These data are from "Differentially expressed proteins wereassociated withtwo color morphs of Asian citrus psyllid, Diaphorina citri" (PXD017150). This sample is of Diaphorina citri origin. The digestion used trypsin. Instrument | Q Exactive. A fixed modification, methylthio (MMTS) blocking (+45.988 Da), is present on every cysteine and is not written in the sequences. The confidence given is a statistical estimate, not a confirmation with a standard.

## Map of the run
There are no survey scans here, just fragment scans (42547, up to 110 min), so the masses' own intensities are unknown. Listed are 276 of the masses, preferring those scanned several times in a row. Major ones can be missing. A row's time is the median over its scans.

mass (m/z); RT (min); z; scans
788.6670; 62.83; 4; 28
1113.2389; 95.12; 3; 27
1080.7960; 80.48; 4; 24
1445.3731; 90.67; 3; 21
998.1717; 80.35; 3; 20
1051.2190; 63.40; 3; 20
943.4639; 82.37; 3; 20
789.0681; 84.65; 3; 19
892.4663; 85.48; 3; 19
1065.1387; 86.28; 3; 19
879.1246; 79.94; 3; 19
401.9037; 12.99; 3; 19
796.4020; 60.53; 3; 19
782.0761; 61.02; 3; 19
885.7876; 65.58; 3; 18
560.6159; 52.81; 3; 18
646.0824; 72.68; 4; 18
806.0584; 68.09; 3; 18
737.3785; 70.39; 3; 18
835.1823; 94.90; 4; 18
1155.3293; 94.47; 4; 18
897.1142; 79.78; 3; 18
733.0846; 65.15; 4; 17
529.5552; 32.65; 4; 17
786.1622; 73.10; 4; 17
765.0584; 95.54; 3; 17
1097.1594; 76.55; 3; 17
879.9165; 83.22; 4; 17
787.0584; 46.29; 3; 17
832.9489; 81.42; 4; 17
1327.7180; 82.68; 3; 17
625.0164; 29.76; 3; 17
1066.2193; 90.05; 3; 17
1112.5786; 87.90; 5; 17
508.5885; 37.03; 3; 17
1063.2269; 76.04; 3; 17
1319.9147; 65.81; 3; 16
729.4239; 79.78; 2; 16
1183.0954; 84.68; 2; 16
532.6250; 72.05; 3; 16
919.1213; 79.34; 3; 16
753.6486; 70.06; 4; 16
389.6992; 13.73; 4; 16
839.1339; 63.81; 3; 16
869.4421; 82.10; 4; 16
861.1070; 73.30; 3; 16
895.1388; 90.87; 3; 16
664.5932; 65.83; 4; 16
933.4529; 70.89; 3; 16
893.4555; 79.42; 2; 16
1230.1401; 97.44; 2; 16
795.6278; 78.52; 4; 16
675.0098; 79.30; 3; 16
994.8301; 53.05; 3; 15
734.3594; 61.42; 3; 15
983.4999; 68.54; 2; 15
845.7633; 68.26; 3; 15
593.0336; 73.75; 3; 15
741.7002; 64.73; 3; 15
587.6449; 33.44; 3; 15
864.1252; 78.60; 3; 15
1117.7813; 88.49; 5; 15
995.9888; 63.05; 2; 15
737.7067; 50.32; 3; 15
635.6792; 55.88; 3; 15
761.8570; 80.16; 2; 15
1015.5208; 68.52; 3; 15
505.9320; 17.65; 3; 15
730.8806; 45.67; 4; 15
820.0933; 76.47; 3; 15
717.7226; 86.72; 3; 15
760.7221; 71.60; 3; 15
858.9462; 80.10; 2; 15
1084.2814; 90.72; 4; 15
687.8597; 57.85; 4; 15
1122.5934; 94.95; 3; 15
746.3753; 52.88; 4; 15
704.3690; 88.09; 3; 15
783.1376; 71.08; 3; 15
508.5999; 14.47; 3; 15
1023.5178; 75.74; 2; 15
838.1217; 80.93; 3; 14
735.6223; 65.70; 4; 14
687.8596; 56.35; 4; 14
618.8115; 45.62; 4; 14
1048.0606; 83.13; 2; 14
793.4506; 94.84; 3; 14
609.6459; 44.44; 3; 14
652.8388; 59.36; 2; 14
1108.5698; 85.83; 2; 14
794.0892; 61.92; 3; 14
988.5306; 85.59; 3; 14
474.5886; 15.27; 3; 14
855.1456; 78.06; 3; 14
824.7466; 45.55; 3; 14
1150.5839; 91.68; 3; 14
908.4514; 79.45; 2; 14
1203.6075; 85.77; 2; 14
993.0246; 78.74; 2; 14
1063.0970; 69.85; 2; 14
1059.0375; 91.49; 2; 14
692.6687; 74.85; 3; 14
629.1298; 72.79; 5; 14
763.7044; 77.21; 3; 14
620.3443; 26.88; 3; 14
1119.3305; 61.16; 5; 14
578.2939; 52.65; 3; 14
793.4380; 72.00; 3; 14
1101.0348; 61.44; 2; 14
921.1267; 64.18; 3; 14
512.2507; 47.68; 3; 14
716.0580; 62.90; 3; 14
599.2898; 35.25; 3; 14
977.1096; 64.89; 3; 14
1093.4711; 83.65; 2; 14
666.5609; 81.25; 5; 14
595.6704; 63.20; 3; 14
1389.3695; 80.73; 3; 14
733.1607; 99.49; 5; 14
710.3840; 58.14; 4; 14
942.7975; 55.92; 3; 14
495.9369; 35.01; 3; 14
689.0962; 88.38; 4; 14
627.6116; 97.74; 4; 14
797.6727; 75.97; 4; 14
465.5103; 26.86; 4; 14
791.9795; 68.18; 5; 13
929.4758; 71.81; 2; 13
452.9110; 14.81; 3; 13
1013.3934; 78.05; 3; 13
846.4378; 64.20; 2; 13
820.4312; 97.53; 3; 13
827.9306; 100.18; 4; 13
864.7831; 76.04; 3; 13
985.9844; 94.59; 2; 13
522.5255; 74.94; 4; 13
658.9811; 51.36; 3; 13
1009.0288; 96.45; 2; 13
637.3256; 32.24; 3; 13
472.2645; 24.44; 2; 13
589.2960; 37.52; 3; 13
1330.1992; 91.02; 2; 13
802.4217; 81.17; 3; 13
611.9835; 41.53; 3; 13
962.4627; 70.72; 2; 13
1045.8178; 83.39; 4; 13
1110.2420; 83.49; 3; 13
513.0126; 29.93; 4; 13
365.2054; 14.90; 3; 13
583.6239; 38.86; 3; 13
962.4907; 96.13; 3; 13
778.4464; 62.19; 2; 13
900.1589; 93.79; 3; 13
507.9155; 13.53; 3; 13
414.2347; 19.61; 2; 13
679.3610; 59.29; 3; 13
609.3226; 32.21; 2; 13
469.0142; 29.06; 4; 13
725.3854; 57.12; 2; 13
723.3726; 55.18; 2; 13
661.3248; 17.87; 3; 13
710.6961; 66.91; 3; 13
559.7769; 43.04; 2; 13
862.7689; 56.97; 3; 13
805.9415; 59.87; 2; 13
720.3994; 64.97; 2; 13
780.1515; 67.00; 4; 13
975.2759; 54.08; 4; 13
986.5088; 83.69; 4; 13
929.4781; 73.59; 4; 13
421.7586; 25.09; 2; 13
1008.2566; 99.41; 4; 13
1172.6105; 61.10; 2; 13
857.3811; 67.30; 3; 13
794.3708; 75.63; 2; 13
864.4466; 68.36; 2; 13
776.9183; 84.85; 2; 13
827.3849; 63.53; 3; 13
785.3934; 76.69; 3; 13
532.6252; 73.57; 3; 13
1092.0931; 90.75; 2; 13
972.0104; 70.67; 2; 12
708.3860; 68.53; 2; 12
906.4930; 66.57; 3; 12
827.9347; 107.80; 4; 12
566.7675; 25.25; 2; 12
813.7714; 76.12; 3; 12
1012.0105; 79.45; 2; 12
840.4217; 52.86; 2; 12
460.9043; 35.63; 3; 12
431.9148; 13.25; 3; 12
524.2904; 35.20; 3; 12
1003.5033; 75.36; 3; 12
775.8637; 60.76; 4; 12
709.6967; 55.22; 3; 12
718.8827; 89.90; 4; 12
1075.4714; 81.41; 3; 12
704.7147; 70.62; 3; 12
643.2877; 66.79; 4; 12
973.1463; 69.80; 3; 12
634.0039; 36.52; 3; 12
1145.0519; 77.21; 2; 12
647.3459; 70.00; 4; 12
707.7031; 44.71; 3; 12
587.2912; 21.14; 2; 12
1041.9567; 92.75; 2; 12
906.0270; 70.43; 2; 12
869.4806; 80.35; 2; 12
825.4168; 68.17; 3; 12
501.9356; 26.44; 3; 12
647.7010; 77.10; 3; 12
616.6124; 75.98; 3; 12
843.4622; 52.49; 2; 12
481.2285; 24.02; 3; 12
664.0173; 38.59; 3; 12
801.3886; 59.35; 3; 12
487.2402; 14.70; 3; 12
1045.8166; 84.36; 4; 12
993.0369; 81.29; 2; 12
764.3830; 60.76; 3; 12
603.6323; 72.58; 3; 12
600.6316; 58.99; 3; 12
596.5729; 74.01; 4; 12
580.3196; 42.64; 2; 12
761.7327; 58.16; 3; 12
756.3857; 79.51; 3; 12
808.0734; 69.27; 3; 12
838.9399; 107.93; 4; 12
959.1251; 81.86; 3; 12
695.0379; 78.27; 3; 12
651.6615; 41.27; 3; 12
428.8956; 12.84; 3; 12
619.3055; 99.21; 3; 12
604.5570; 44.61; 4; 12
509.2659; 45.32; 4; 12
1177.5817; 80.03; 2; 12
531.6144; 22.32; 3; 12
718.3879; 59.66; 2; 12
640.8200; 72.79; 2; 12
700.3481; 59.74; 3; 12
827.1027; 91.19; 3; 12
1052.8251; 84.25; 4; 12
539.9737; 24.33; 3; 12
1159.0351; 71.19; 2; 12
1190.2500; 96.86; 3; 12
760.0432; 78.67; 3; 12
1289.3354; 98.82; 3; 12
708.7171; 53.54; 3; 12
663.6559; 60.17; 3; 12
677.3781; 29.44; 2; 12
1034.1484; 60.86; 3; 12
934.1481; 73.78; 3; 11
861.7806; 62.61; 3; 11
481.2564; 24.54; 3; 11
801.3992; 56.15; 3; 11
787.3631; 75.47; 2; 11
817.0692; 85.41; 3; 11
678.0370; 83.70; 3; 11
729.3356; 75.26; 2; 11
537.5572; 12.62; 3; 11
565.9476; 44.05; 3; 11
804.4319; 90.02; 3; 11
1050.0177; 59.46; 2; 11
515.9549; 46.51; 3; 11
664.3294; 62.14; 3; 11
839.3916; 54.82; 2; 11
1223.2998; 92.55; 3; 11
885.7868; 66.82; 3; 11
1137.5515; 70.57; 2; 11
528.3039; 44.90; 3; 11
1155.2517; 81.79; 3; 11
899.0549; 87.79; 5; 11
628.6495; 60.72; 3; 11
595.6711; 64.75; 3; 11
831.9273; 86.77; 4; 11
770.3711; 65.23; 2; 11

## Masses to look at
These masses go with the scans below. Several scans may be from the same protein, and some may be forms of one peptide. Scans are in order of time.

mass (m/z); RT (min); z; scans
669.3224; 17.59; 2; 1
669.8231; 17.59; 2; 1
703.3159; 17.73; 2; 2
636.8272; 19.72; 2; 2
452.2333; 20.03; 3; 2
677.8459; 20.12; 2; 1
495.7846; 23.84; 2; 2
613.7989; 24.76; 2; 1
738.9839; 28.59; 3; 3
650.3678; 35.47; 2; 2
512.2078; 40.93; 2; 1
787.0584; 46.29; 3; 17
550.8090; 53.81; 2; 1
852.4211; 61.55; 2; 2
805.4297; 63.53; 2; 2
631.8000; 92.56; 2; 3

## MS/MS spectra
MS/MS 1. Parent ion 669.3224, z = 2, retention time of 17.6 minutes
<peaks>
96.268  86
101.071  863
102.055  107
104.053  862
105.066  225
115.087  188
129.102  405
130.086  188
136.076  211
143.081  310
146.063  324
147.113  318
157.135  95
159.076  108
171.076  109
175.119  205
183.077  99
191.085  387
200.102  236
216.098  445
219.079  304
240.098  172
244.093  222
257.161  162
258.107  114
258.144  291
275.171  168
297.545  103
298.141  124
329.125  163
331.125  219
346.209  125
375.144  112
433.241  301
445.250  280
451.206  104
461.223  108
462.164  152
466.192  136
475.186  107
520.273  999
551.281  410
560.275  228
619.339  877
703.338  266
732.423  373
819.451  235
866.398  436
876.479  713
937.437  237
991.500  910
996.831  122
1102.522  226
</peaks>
Peak labels: 147.113: y1 +K, 275.171: y2 +Q, 346.209: y3 +A, 433.241: y4 +S, 520.273: y5 +S, 619.339: y6 +V, 732.423: y7 +I, 819.451: y8 +S, 876.479: y9 +G, 991.500: y10 +D, 219.079: b2 +MS, 462.164: b4 +QD, 129.102: y1-H2O, 130.086: y1-NH3, 257.161: y2-H2O, 258.144: y2-NH3, 1102.522: y11-NH3, 551.281: y11-H2O²⁺, 329.125: b3-H2O, 191.085: a2, 159.076: internal SA, 200.102: internal AQ, 216.098: internal SQ, 244.093: internal QD, 331.125: internal SQD, 101.071: Imm-Q, 104.053: Imm-M
Possible sequences:
#1 MSQDGSIVSSAQK [confident]
Source protein: Adhesive plaque matrix protein-like (LOC103524757, A0A1S3DU41)

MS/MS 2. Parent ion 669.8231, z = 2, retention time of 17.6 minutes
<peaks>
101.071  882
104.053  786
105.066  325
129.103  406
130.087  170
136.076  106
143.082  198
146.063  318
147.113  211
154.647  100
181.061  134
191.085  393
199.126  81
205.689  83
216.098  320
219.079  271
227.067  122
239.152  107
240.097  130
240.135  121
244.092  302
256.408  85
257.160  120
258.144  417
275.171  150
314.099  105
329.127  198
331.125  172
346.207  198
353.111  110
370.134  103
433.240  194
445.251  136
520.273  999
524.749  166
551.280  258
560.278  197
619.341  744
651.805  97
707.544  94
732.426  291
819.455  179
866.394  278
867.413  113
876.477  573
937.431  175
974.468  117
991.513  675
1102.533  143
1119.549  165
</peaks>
Peak labels: 147.113: y1 +K, 275.171: y2 +Q, 346.207: y3 +A, 433.240: y4 +S, 520.273: y5 +S, 619.341: y6 +V, 732.426: y7 +I, 819.455: y8 +S, 876.477: y9 +G, 991.513: y10 +D, 219.079: b2 +MS, 129.103: y1-H2O, 130.087: y1-NH3, 257.160: y2-H2O, 258.144: y2-NH3, 1102.533: y11-NH3, 551.280: y11-H2O²⁺, 329.127: b3-H2O, 191.085: a2, 216.098: internal SQ, 244.092: internal QD, 331.125: internal SQD, 101.071: Imm-Q, 104.053: Imm-M
Possible sequences:
#1 MSQDGSIVSSAQK as its M+1 isotope [confident]
Source protein: Adhesive plaque matrix protein-like (LOC103524757, A0A1S3DU41)

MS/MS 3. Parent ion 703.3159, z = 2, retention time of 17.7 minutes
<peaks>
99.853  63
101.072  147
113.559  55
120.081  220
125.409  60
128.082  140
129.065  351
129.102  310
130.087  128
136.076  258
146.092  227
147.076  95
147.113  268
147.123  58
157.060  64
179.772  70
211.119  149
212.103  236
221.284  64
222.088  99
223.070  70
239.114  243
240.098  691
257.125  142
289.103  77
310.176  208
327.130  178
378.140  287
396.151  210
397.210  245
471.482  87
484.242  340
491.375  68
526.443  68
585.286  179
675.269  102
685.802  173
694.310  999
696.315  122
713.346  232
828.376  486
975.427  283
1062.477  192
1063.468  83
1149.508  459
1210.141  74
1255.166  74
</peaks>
Peak labels: 147.113: y1 +K, 310.176: y2 +Y, 397.210: y3 +S, 484.242: y4 +S, 585.286: y5 +T, 713.346: y6 +Q, 828.376: y7 +D, 1062.477: y9 +SF, 1149.508: y10 +S, 257.125: b2 +QQ, 129.102: y1-H2O, 130.087: y1-NH3, 696.315: y6-NH3, 239.114: b2-H2O, 240.098: b2-NH3, 327.130: b3-NH3, 675.269: b6-H2O, 101.072: a1, 694.310: precursor-H2O²⁺, 120.081: Imm-F, 136.076: Imm-Y
Possible sequences:
#1 QQSSFDQTSSYK [confident]
Source protein: Adhesive plaque matrix protein-like (LOC103524757, A0A1S3DU41)

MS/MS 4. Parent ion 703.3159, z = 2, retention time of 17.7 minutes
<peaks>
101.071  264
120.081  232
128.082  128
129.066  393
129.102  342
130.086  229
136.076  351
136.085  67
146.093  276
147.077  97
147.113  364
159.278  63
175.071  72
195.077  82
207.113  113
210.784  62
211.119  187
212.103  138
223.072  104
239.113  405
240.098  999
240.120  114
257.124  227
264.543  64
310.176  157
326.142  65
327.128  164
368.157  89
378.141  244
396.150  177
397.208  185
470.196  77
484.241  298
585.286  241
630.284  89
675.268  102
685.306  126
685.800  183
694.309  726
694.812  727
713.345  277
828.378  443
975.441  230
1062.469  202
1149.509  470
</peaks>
The same precursor as scan 3 and at about the same time. The peaks in common include scan 3's y2, y3, y4, y5, y6, y7, y9 and y10.
Peak labels: 147.113: y1 +K, 310.176: y2 +Y, 397.208: y3 +S, 484.241: y4 +S, 585.286: y5 +T, 713.345: y6 +Q, 828.378: y7 +D, 975.441: y8 +F, 1062.469: y9 +S, 1149.509: y10 +S, 257.124: b2 +QQ, 129.102: y1-H2O, 130.086: y1-NH3, 630.284: y11-H2O²⁺, 239.113: b2-H2O, 240.098: b2-NH3, 326.142: b3-H2O, 327.128: b3-NH3, 675.268: b6-H2O, 101.071: a1, 694.309: precursor-H2O²⁺, 147.077: internal SS-CO, 175.071: internal SS, 120.081: Imm-F, 136.076: Imm-Y, 694.812: precursor-H2O²⁺ 13C
Possible sequences:
#1 QQSSFDQTSSYK [confident]
Source protein: Adhesive plaque matrix protein-like (LOC103524757, A0A1S3DU41)

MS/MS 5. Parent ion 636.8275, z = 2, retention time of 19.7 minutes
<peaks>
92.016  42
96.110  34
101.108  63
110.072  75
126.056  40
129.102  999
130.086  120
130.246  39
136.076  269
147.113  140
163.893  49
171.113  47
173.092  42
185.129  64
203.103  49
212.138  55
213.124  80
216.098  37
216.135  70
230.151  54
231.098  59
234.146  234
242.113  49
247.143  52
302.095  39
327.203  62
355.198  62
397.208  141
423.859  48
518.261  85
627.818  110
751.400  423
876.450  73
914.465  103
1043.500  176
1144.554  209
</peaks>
Peak labels: 147.113: y1 +K, 234.146: y2 +S, 1043.500: y10, 1144.554: y11 +T, 230.151: b2 +KT, 327.203: b3 +P, 129.102: y1-H2O, 130.086: y1-NH3, 216.135: y2-H2O, 212.138: b2-H2O, 213.124: b2-NH3, 397.208: b8-NH3²⁺, 101.108: a1, 627.818: precursor-H2O²⁺
Possible sequences:
#1 KTPTPTPSNDSK [probable]
Source protein: Uncharacterized protein LOC103511101 (LOC103511101, A0A1S3D466)

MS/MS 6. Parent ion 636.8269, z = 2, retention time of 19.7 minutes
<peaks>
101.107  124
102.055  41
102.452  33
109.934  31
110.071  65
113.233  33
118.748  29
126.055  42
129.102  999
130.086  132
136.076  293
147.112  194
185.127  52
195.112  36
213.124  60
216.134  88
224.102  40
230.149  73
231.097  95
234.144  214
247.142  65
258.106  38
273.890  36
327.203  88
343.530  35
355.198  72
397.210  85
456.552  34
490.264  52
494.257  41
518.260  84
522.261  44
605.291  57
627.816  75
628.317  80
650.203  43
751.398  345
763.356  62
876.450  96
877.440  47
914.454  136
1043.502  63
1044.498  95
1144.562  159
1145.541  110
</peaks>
Same precursor as scan 5 and at about the same time. The peaks in common include that scan's b2, b3, y1, y2, y10 and y11.
Peak labels: 147.112: y1 +K, 234.144: y2 +S, 1043.502: y10, 522.261: y10²⁺, 1144.562: y11 +T, 230.149: b2 +KT, 327.203: b3 +P, 129.102: y1-H2O, 130.086: y1-NH3, 216.134: y2-H2O, 213.124: b2-NH3, 397.210: b8-NH3²⁺, 101.107: a1, 627.816: precursor-H2O²⁺, 628.317: precursor-NH3²⁺, 494.257: internal PTPTP
Possible sequences:
#1 KTPTPTPSNDSK [probable]
Source protein: Uncharacterized protein LOC103511101 (LOC103511101, A0A1S3D466)

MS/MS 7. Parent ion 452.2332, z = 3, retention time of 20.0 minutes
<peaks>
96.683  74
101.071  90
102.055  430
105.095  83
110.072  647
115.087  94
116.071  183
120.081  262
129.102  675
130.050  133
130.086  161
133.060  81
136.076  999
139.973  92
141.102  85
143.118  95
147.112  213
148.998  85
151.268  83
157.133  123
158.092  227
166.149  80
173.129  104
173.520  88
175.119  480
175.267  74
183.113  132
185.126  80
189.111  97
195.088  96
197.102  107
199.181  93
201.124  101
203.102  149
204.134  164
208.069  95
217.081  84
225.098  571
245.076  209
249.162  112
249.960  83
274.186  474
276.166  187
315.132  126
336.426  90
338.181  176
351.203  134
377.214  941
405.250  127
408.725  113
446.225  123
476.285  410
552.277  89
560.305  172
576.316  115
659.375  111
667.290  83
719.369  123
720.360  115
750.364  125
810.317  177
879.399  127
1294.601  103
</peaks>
Peak labels: 175.119: y1 +R, 276.166: y2 +T, 377.214: y3 +T, 189.111: y3²⁺, 476.285: y4 +V, 720.360: y6 +DE, 405.250: b3 +KYL, 750.364: b6 +TED, 879.399: b7 +E, 158.092: y1-NH3, 446.225: precursor-H2O³⁺, 102.055: Imm-E, 136.076: Imm-Y
Possible sequences:
#1 KYLTEDEVTTR [confident]
Source protein: Adhesive plaque matrix protein-like (LOC103524757, A0A1S3DU41)

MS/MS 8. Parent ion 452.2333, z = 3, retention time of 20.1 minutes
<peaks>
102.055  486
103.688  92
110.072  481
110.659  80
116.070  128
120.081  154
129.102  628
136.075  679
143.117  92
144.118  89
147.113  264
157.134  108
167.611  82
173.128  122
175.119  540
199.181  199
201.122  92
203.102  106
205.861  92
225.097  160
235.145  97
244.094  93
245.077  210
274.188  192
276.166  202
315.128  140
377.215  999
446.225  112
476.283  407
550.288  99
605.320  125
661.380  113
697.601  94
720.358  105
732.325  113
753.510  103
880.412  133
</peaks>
Same precursor as scan 7 and at about the same time. Shared peaks include that scan's y1, y2, y3, y4 and y6.
Peak labels: 175.119: y1 +R, 276.166: y2 +T, 377.215: y3 +T, 476.283: y4 +V, 605.320: y5 +E, 720.358: y6 +D, 446.225: precursor-H2O³⁺, 102.055: Imm-E, 136.075: Imm-Y
Possible sequences:
#1 KYLTEDEVTTR [confident]
Source protein: Adhesive plaque matrix protein-like (LOC103524757, A0A1S3DU41)

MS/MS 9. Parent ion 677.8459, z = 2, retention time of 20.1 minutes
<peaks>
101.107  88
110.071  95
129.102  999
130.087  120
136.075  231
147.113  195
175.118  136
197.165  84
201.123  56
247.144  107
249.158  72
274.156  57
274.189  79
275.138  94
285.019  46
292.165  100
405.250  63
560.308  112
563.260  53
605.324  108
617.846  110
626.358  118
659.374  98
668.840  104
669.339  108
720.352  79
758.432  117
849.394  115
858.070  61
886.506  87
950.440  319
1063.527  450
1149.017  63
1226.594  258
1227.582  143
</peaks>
The same neutral mass as scan 7, at another charge and at about the same time. The peaks in common include scan 7's b3, y1 and y6.
Peak labels: 175.118: y1 +R, 605.324: y5, 720.352: y6 +D, 849.394: y7 +E, 950.440: y8 +T, 1063.527: y9 +L, 1226.594: y10 +Y, 292.165: b2 +KY, 405.250: b3 +L, 274.156: b2-H2O, 275.138: b2-NH3, 101.107: a1, 668.840: precursor-H2O²⁺, 669.339: precursor-NH3²⁺, 201.123: internal VT, 136.075: Imm-Y
Possible sequences:
#1 KYLTEDEVTTR [confident]
Source protein: Adhesive plaque matrix protein-like (LOC103524757, A0A1S3DU41)

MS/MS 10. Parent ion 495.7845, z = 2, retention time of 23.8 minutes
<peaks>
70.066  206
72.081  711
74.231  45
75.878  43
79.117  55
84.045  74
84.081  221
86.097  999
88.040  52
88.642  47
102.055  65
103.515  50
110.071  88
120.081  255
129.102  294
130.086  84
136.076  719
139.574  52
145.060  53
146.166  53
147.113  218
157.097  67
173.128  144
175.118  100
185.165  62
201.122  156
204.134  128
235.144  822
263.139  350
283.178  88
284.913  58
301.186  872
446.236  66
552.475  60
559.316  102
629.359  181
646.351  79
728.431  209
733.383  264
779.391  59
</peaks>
Peak labels: 147.113: y1 +K, 204.134: y2 +G, 301.186: y3 +P, 629.359: y7, 728.431: y8 +V, 263.139: b2 +VY, 129.102: y1-H2O, 130.086: y1-NH3, 283.178: y3-H2O, 235.144: a2, 157.097: internal VG, 70.066: Imm-P, 72.081: Imm-V, 84.081: Imm-K-NH3, 86.097: Imm-L/I, 136.076: Imm-Y
Possible sequences:
#1 VYVGGTIPGK [confident]
Source protein: Uncharacterized protein LOC103515877 (LOC103515877, A0A3Q0JBZ8)

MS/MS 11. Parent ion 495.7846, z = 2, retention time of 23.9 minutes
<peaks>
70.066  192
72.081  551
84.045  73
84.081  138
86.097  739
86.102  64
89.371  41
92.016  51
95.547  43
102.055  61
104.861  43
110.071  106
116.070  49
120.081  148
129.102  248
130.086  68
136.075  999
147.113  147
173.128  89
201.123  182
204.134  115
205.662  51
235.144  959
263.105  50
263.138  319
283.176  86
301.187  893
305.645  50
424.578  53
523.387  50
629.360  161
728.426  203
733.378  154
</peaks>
Same precursor as scan 10 and at about the same time. Shared peaks include scan 10's b2, y1, y2, y3, y7 and y8.
Peak labels: 147.113: y1 +K, 204.134: y2 +G, 301.187: y3 +P, 629.360: y7, 728.426: y8 +V, 263.138: b2 +VY, 129.102: y1-H2O, 130.086: y1-NH3, 283.176: y3-H2O, 235.144: a2, 70.066: Imm-P, 72.081: Imm-V, 84.081: Imm-K-NH3, 86.097: Imm-L/I, 136.075: Imm-Y
Possible sequences:
#1 VYVGGTIPGK [confident]
Source protein: Uncharacterized protein LOC103515877 (LOC103515877, A0A3Q0JBZ8)

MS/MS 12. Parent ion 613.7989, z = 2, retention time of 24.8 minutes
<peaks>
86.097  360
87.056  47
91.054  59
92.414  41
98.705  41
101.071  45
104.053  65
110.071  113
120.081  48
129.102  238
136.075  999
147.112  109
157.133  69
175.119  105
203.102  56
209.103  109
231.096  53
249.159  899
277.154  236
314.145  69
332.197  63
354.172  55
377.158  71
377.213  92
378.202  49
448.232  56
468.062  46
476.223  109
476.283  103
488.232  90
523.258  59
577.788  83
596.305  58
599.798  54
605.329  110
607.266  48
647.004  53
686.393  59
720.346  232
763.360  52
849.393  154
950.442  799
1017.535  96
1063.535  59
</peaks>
Relative to scan 9, this peptide measures about 128.09 Da lighter. Shared peaks include scan 9's y1, y5, y6, y7, y8 and y9. Shifted by that mass: that scan's b3 to 277.154 (b2 here).
Peak labels: 175.119: y1 +R, 377.213: y3 +TT, 476.283: y4 +V, 605.329: y5 +E, 720.346: y6 +D, 849.393: y7 +E, 950.442: y8 +T, 1063.535: y9 +L, 277.154: b2 +YL, 378.202: b3 +T, 523.258: y9-H2O²⁺, 249.159: a2, 203.102: internal TT, 231.096: internal TE, 86.097: Imm-L/I, 136.075: Imm-Y
Possible sequences:
#1 YLTEDEVTTR [confident]
Source protein: Adhesive plaque matrix protein-like (LOC103524757, A0A1S3DU41)

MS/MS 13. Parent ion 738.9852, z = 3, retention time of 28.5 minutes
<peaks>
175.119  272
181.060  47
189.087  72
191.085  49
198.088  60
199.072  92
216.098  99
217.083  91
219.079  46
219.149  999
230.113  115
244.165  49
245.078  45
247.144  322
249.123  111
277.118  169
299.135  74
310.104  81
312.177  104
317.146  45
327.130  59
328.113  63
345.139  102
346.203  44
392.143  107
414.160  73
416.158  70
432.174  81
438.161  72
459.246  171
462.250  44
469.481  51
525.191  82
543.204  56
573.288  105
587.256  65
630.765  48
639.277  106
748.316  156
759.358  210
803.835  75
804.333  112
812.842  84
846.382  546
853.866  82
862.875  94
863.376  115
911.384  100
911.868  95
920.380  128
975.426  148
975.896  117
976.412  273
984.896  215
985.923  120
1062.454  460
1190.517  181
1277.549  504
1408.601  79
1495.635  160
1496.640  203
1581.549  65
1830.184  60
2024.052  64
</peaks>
Peak labels: 175.119: y1 +R, 312.177: y2 +H, 459.246: y3 +F, 573.288: y4 +N, 759.358: y6 +GE, 846.382: y7 +S, 975.426: y8 +E, 1062.454: y9 +S, 1190.517: y10 +Q, 1277.549: y11 +S, 639.277: y11²⁺, 1408.601: y12 +M, 1495.635: y13 +S, 748.316: y13²⁺, 862.875: y15²⁺ +TQ, 920.380: y16²⁺ +D, 984.896: y17²⁺ +E, 247.144: b2 +VF, 587.256: y10-NH3²⁺, 630.765: y11-NH3²⁺, 803.835: y14-NH3²⁺, 853.866: y15-H2O²⁺, 911.384: y16-H2O²⁺, 911.868: y16-NH3²⁺, 975.896: y17-H2O²⁺, 219.149: a2, 189.087: internal DT-CO, 191.085: internal SM-CO, 198.088: internal QS-H2O, 199.072: internal DT-H2O, 216.098: internal QS, 217.083: internal DT, 219.079: internal SM, 230.113: internal TQ, 245.078: internal ED, 249.123: internal FE-CO, 277.118: internal FE, 299.135: internal TQS-H2O, 317.146: internal TQS, 327.130: internal DTQ-H2O, 345.139: internal DTQ, 392.143: internal FED, 432.174: internal DTQS, 804.333: y14-NH3²⁺ 13C, 863.376: y15²⁺ 13C, 1496.640: y13 13C
Possible sequences:
#1 VFEDTQSMSQSESGENFHR [confident]
Source protein: Adhesive plaque matrix protein-like (LOC103524757, A0A1S3DU41)

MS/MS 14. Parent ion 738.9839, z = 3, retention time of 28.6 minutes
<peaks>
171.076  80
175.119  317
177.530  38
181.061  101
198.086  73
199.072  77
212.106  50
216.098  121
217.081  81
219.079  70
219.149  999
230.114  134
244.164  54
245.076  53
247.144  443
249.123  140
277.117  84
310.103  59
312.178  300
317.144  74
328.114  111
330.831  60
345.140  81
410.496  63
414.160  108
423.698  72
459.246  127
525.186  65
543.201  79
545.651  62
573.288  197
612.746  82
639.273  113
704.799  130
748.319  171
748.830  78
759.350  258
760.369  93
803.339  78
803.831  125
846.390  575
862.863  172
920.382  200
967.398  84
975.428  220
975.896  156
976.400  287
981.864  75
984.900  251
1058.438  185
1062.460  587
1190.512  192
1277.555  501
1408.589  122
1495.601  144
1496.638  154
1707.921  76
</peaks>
Same precursor as scan 13 and at about the same time. Shared peaks include that scan's y10, y11, y11²⁺, y12, y13²⁺, y15²⁺, y16²⁺ and y17²⁺.
Peak labels: 175.119: y1 +R, 312.178: y2 +H, 459.246: y3 +F, 573.288: y4 +N, 759.350: y6 +GE, 846.390: y7 +S, 423.698: y7²⁺, 975.428: y8 +E, 1062.460: y9 +S, 1190.512: y10 +Q, 1277.555: y11 +S, 639.273: y11²⁺, 1408.589: y12 +M, 704.799: y12²⁺, 748.319: y13²⁺ +S, 862.863: y15²⁺ +TQ, 920.382: y16²⁺ +D, 984.900: y17²⁺ +E, 1058.438: y18²⁺ +F, 247.144: b2 +VF, 803.339: y14-H2O²⁺, 803.831: y14-NH3²⁺, 975.896: y17-H2O²⁺, 976.400: y17-NH3²⁺, 219.149: a2, 198.086: internal QS-H2O, 199.072: internal DT-H2O, 216.098: internal QS, 217.081: internal DT, 219.079: internal SM, 230.114: internal TQ, 245.076: internal ED, 249.123: internal FE-CO, 277.117: internal FE, 317.144: internal TQS, 345.140: internal DTQ
Possible sequences:
#1 VFEDTQSMSQSESGENFHR [confident]
Source protein: Adhesive plaque matrix protein-like (LOC103524757, A0A1S3DU41)

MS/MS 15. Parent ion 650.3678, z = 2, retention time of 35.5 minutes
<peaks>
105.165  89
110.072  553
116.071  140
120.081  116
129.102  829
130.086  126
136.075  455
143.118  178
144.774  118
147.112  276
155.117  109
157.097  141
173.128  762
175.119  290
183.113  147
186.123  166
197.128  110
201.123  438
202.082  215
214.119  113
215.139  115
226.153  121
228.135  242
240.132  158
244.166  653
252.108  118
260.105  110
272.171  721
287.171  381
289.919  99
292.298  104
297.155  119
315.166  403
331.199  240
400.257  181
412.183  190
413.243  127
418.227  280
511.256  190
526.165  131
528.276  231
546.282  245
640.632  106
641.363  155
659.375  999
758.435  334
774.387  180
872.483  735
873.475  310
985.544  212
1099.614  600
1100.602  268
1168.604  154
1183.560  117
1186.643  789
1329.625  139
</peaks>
Peak labels: 147.112: y1 +K, 244.166: y2 +P, 331.199: y3 +S, 418.227: y4 +S, 546.282: y5 +Q, 659.375: y6 +L, 758.435: y7 +V, 872.483: y8 +N, 1099.614: y11 +GGL, 1186.643: y12 +S, 201.123: b2 +IS, 315.166: b4 +GG, 641.363: b7 +LNV, 129.102: y1-H2O, 130.086: y1-NH3, 226.153: y2-H2O, 528.276: y5-H2O, 183.113: b2-H2O, 240.132: b3-H2O, 297.155: b4-H2O, 173.128: a2, 287.171: a4, 186.123: internal NV-CO, 202.082: internal SGG, 214.119: internal NV, 228.135: internal LN
Possible sequences:
#1 ISGGLNVLQSSPK [confident]
Source protein: Acidic leucine-rich nuclear phosphoprotein 32 family member A-like (LOC103509130, A0A1S3D2C9)

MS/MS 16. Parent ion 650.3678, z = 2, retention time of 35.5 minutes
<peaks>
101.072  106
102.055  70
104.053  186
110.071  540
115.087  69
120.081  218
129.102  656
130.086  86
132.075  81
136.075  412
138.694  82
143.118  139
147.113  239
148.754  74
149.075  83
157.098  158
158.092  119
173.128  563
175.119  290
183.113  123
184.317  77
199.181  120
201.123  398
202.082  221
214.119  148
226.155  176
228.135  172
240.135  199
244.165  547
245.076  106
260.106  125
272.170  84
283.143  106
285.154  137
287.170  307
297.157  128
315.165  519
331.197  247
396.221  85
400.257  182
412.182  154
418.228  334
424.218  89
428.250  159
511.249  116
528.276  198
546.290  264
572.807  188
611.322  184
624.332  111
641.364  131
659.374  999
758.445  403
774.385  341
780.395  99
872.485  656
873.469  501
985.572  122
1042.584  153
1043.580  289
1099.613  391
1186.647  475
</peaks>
The same precursor as scan 15 and at about the same time. Shared peaks include scan 15's y3, y4, y5, y6, y7, y8, y11 and y12.
Peak labels: 147.113: y1 +K, 244.165: y2 +P, 331.197: y3 +S, 418.228: y4 +S, 546.290: y5 +Q, 659.374: y6 +L, 758.445: y7 +V, 872.485: y8 +N, 985.572: y9 +L, 1042.584: y10 +G, 1099.613: y11 +G, 1186.647: y12 +S, 201.123: b2 +IS, 315.165: b4 +GG, 428.250: b5 +L, 641.364: b7 +NV, 129.102: y1-H2O, 130.086: y1-NH3, 226.155: y2-H2O, 528.276: y5-H2O, 183.113: b2-H2O, 240.135: b3-H2O, 297.157: b4-H2O, 624.332: b7-NH3, 173.128: a2, 287.170: a4, 400.257: a5, 202.082: internal SGG, 214.119: internal NV, 228.135: internal LN, 285.154: internal GLN, 101.072: Imm-Q
Possible sequences:
#1 ISGGLNVLQSSPK [confident]
Source protein: Acidic leucine-rich nuclear phosphoprotein 32 family member A-like (LOC103509130, A0A1S3D2C9)

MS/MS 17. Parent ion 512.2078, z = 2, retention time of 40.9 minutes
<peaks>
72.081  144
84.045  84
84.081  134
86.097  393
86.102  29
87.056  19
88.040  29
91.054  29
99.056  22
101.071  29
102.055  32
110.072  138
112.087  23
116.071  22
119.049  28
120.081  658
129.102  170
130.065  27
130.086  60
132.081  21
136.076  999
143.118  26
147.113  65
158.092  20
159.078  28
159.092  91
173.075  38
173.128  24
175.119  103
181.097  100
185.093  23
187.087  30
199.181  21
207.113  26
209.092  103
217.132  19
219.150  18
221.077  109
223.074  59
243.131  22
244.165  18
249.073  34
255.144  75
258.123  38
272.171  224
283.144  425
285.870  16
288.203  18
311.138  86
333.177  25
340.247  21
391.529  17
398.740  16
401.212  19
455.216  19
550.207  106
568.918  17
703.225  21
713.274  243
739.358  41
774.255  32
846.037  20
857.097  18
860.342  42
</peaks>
Peak labels: 175.119: y1 +R, 272.171: y2 +P, 401.212: y3 +E, 550.207: y4 +C, 713.274: y5 +Y, 860.342: y6 +F, 311.138: b2 +YF, 158.092: y1-NH3, 255.144: y2-NH3, 283.144: a2, 84.045: Imm-E-H2O, 102.055: Imm-E, 112.087: Imm-R-NH3, 120.081: Imm-F, 136.076: Imm-Y
Possible sequences:
#1 YFYCEPR [confident]
Source protein: Uncharacterized protein LOC103515877 (LOC103515877, A0A3Q0JBZ8)

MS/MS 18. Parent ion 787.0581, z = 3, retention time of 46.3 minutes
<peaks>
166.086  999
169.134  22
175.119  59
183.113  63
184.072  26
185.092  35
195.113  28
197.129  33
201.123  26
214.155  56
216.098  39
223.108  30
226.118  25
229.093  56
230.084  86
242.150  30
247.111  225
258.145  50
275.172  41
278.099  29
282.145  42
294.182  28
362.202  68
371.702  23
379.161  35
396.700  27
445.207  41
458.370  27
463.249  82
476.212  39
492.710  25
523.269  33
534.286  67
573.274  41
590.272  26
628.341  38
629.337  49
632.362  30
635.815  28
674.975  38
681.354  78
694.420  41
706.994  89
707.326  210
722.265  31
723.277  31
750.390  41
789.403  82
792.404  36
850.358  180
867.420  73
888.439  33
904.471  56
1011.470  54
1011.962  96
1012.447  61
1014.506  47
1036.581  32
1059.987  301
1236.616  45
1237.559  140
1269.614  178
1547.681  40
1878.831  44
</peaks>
Peak labels: none
Possible sequences: unidentified

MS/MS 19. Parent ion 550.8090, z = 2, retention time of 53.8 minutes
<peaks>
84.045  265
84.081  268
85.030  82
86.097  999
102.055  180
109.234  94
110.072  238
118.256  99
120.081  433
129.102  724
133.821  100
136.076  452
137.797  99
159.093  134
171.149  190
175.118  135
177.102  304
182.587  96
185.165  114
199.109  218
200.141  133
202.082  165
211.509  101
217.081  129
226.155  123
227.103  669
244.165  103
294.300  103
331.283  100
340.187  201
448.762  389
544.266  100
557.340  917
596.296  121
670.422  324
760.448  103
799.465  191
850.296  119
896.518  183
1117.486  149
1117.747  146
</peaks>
Peak labels: 175.118: y1 +R, 557.340: y5, 670.422: y6 +L, 799.465: y7 +E, 896.518: y8 +P, 448.762: y8²⁺, 177.102: a2, 199.109: internal PE-CO, 227.103: internal PE, 340.187: internal PEL, 84.045: Imm-E-H2O, 86.097: Imm-L/I, 102.055: Imm-E, 120.081: Imm-F
Possible sequences:
#1 GFPELPALTR [confident]
Source protein: Acidic leucine-rich nuclear phosphoprotein 32 family member A-like (LOC103509130, A0A1S3D2C9)

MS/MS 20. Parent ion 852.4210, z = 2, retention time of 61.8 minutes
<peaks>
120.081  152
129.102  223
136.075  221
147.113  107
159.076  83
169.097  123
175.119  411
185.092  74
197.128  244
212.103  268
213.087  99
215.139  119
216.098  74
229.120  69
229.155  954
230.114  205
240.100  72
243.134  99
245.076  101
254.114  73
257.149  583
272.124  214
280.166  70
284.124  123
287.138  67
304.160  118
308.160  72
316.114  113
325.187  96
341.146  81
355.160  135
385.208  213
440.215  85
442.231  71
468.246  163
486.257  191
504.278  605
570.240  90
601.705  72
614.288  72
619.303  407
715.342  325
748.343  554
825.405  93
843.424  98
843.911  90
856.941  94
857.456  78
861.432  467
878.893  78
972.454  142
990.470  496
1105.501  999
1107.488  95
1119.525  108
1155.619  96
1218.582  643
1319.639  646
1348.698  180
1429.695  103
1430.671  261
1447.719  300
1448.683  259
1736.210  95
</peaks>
Peak labels: none
Possible sequences: unknown

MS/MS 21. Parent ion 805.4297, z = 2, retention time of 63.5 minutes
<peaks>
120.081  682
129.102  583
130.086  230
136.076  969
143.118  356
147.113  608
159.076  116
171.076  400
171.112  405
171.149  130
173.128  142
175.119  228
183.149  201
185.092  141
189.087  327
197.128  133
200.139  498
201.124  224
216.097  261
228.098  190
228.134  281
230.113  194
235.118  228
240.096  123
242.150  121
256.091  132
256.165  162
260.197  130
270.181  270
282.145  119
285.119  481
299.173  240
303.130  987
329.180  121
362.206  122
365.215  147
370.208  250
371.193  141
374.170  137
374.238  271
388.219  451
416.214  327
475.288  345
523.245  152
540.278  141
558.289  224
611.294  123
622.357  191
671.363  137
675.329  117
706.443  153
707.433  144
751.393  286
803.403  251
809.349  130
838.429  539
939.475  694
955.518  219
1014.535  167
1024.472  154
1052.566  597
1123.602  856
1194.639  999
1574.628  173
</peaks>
Peak labels: 147.113: y1 +K, 260.197: y2 +L, 374.238: y3 +N, 475.288: y4 +T, 622.357: y5 +F, 751.393: y6 +E, 838.429: y7 +S, 939.475: y8 +T, 1052.566: y9 +L, 1123.602: y10 +A, 1194.639: y11 +A, 189.087: b2 +ST, 303.130: b3 +N, 416.214: b4 +I, 558.289: b6 +AA, 671.363: b7 +L, 129.102: y1-H2O, 130.086: y1-NH3, 171.076: b2-H2O, 285.119: b3-H2O, 540.278: b6-H2O, 388.219: a4, 200.139: internal NI-CO, 216.097: internal TN, 228.134: internal NI, 256.165: internal IAA, 299.173: internal NIA, 329.180: internal TNI, 370.208: internal NIAA, 120.081: Imm-F
Possible sequences:
#1 STNIAALTSEFTNLK [confident]
Source protein: Acidic leucine-rich nuclear phosphoprotein 32 family member A-like (LOC103509130, A0A1S3D2C9)

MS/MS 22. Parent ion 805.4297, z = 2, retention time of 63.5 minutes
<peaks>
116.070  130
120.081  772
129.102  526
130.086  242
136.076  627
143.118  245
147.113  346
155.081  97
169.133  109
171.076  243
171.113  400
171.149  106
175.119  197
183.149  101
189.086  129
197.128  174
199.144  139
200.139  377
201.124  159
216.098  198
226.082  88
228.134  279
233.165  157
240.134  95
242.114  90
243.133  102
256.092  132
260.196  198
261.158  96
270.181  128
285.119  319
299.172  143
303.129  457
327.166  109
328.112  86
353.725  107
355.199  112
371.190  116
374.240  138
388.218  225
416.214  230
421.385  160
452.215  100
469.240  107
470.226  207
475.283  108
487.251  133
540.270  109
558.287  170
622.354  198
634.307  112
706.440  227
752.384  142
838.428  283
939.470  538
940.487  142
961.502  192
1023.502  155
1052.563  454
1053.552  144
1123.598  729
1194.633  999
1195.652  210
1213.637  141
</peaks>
The same precursor as scan 21 and at about the same time. Shared peaks include that scan's y3, y4, y5, y7, y8, y9, y10 and y11.
Peak labels: 147.113: y1 +K, 260.196: y2 +L, 374.240: y3 +N, 475.283: y4 +T, 622.354: y5 +F, 838.428: y7 +SE, 939.470: y8 +T, 1052.563: y9 +L, 1123.598: y10 +A, 1194.633: y11 +A, 189.086: b2 +ST, 303.129: b3 +N, 416.214: b4 +I, 487.251: b5 +A, 558.287: b6 +A, 129.102: y1-H2O, 130.086: y1-NH3, 171.076: b2-H2O, 285.119: b3-H2O, 469.240: b5-H2O, 470.226: b5-NH3, 540.270: b6-H2O, 388.218: a4, 200.139: internal NI-CO, 216.098: internal TN, 228.134: internal NI, 299.172: internal NIA, 120.081: Imm-F
Possible sequences:
#1 STNIAALTSEFTNLK [confident]
Source protein: Acidic leucine-rich nuclear phosphoprotein 32 family member A-like (LOC103509130, A0A1S3D2C9)

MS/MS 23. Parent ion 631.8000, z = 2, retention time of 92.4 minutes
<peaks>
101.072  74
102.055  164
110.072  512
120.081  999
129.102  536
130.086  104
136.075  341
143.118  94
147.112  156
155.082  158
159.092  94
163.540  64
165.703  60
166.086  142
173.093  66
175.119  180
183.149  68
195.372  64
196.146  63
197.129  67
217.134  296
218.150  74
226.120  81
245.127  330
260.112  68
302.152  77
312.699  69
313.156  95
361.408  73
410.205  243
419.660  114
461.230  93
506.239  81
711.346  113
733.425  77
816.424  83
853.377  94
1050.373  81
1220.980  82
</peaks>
Peak labels: 166.086: y1 +F, 313.156: y2 +F, 410.205: y3 +P, 711.346: y6 +PGF, 155.082: b2 +GP, 853.377: b8, 120.081: Imm-F, 136.075: Imm-Y
Possible sequences:
#1 GPSFYPGFPFF [likely]
Source protein: Uncharacterized protein LOC103508195 isoform X1 (LOC103508195, A0A1S3CZG0), if the peptide is right

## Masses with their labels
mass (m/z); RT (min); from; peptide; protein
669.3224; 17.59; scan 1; MSQDGSIVSSAQK; Adhesive plaque matrix protein-like (A0A1S3DU41)
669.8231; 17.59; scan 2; MSQDGSIVSSAQK as its M+1 isotope; Adhesive plaque matrix protein-like (A0A1S3DU41)
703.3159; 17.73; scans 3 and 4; QQSSFDQTSSYK; Adhesive plaque matrix protein-like (A0A1S3DU41)
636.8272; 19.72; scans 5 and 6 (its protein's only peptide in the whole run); KTPTPTPSNDSK; Uncharacterized protein LOC103511101 (A0A1S3D466) (rests on one peptide)
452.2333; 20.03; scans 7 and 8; KYLTEDEVTTR; Adhesive plaque matrix protein-like (A0A1S3DU41)
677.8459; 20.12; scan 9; KYLTEDEVTTR; Adhesive plaque matrix protein-like (A0A1S3DU41)
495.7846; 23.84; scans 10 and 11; VYVGGTIPGK; Uncharacterized protein LOC103515877 (A0A3Q0JBZ8)
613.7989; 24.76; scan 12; YLTEDEVTTR; Adhesive plaque matrix protein-like (A0A1S3DU41)
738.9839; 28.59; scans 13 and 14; VFEDTQSMSQSESGENFHR; Adhesive plaque matrix protein-like (A0A1S3DU41)
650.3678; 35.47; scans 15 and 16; ISGGLNVLQSSPK; Acidic leucine-rich nuclear phosphoprotein 32 family member A-like (A0A1S3D2C9)
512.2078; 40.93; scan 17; YFYCEPR; Uncharacterized protein LOC103515877 (A0A3Q0JBZ8)
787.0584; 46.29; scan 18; unknown; -
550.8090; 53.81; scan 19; GFPELPALTR; Acidic leucine-rich nuclear phosphoprotein 32 family member A-like (A0A1S3D2C9)
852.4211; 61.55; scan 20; unknown; -
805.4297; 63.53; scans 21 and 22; STNIAALTSEFTNLK; Acidic leucine-rich nuclear phosphoprotein 32 family member A-like (A0A1S3D2C9)
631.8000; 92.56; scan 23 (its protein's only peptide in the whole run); GPSFYPGFPFF (uncertain); Uncharacterized protein LOC103508195 isoform X1 (A0A1S3CZG0), if the peptide is right (rests on one peptide)

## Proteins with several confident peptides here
- Scans 1, 2, 3, 4, 7, 8, 9, 12, 13 and 14: 5 peptides of Adhesive plaque matrix protein-like (LOC103524757, A0A1S3DU41). These scans cover residues 102-112, 196-207, 568-580 and 745-763 of its 834 residues.
- Scans 10, 11 and 17: 2 peptides of Uncharacterized protein LOC103515877 (LOC103515877, A0A3Q0JBZ8). These scans cover residues 165-174 and 359-365 of its 941 residues.
- Scans 15, 16, 19, 21 and 22: 3 peptides of Acidic leucine-rich nuclear phosphoprotein 32 family member A-like (LOC103509130, A0A1S3D2C9). These scans cover residues 16-30, 44-53 and 61-73 of its 126 residues.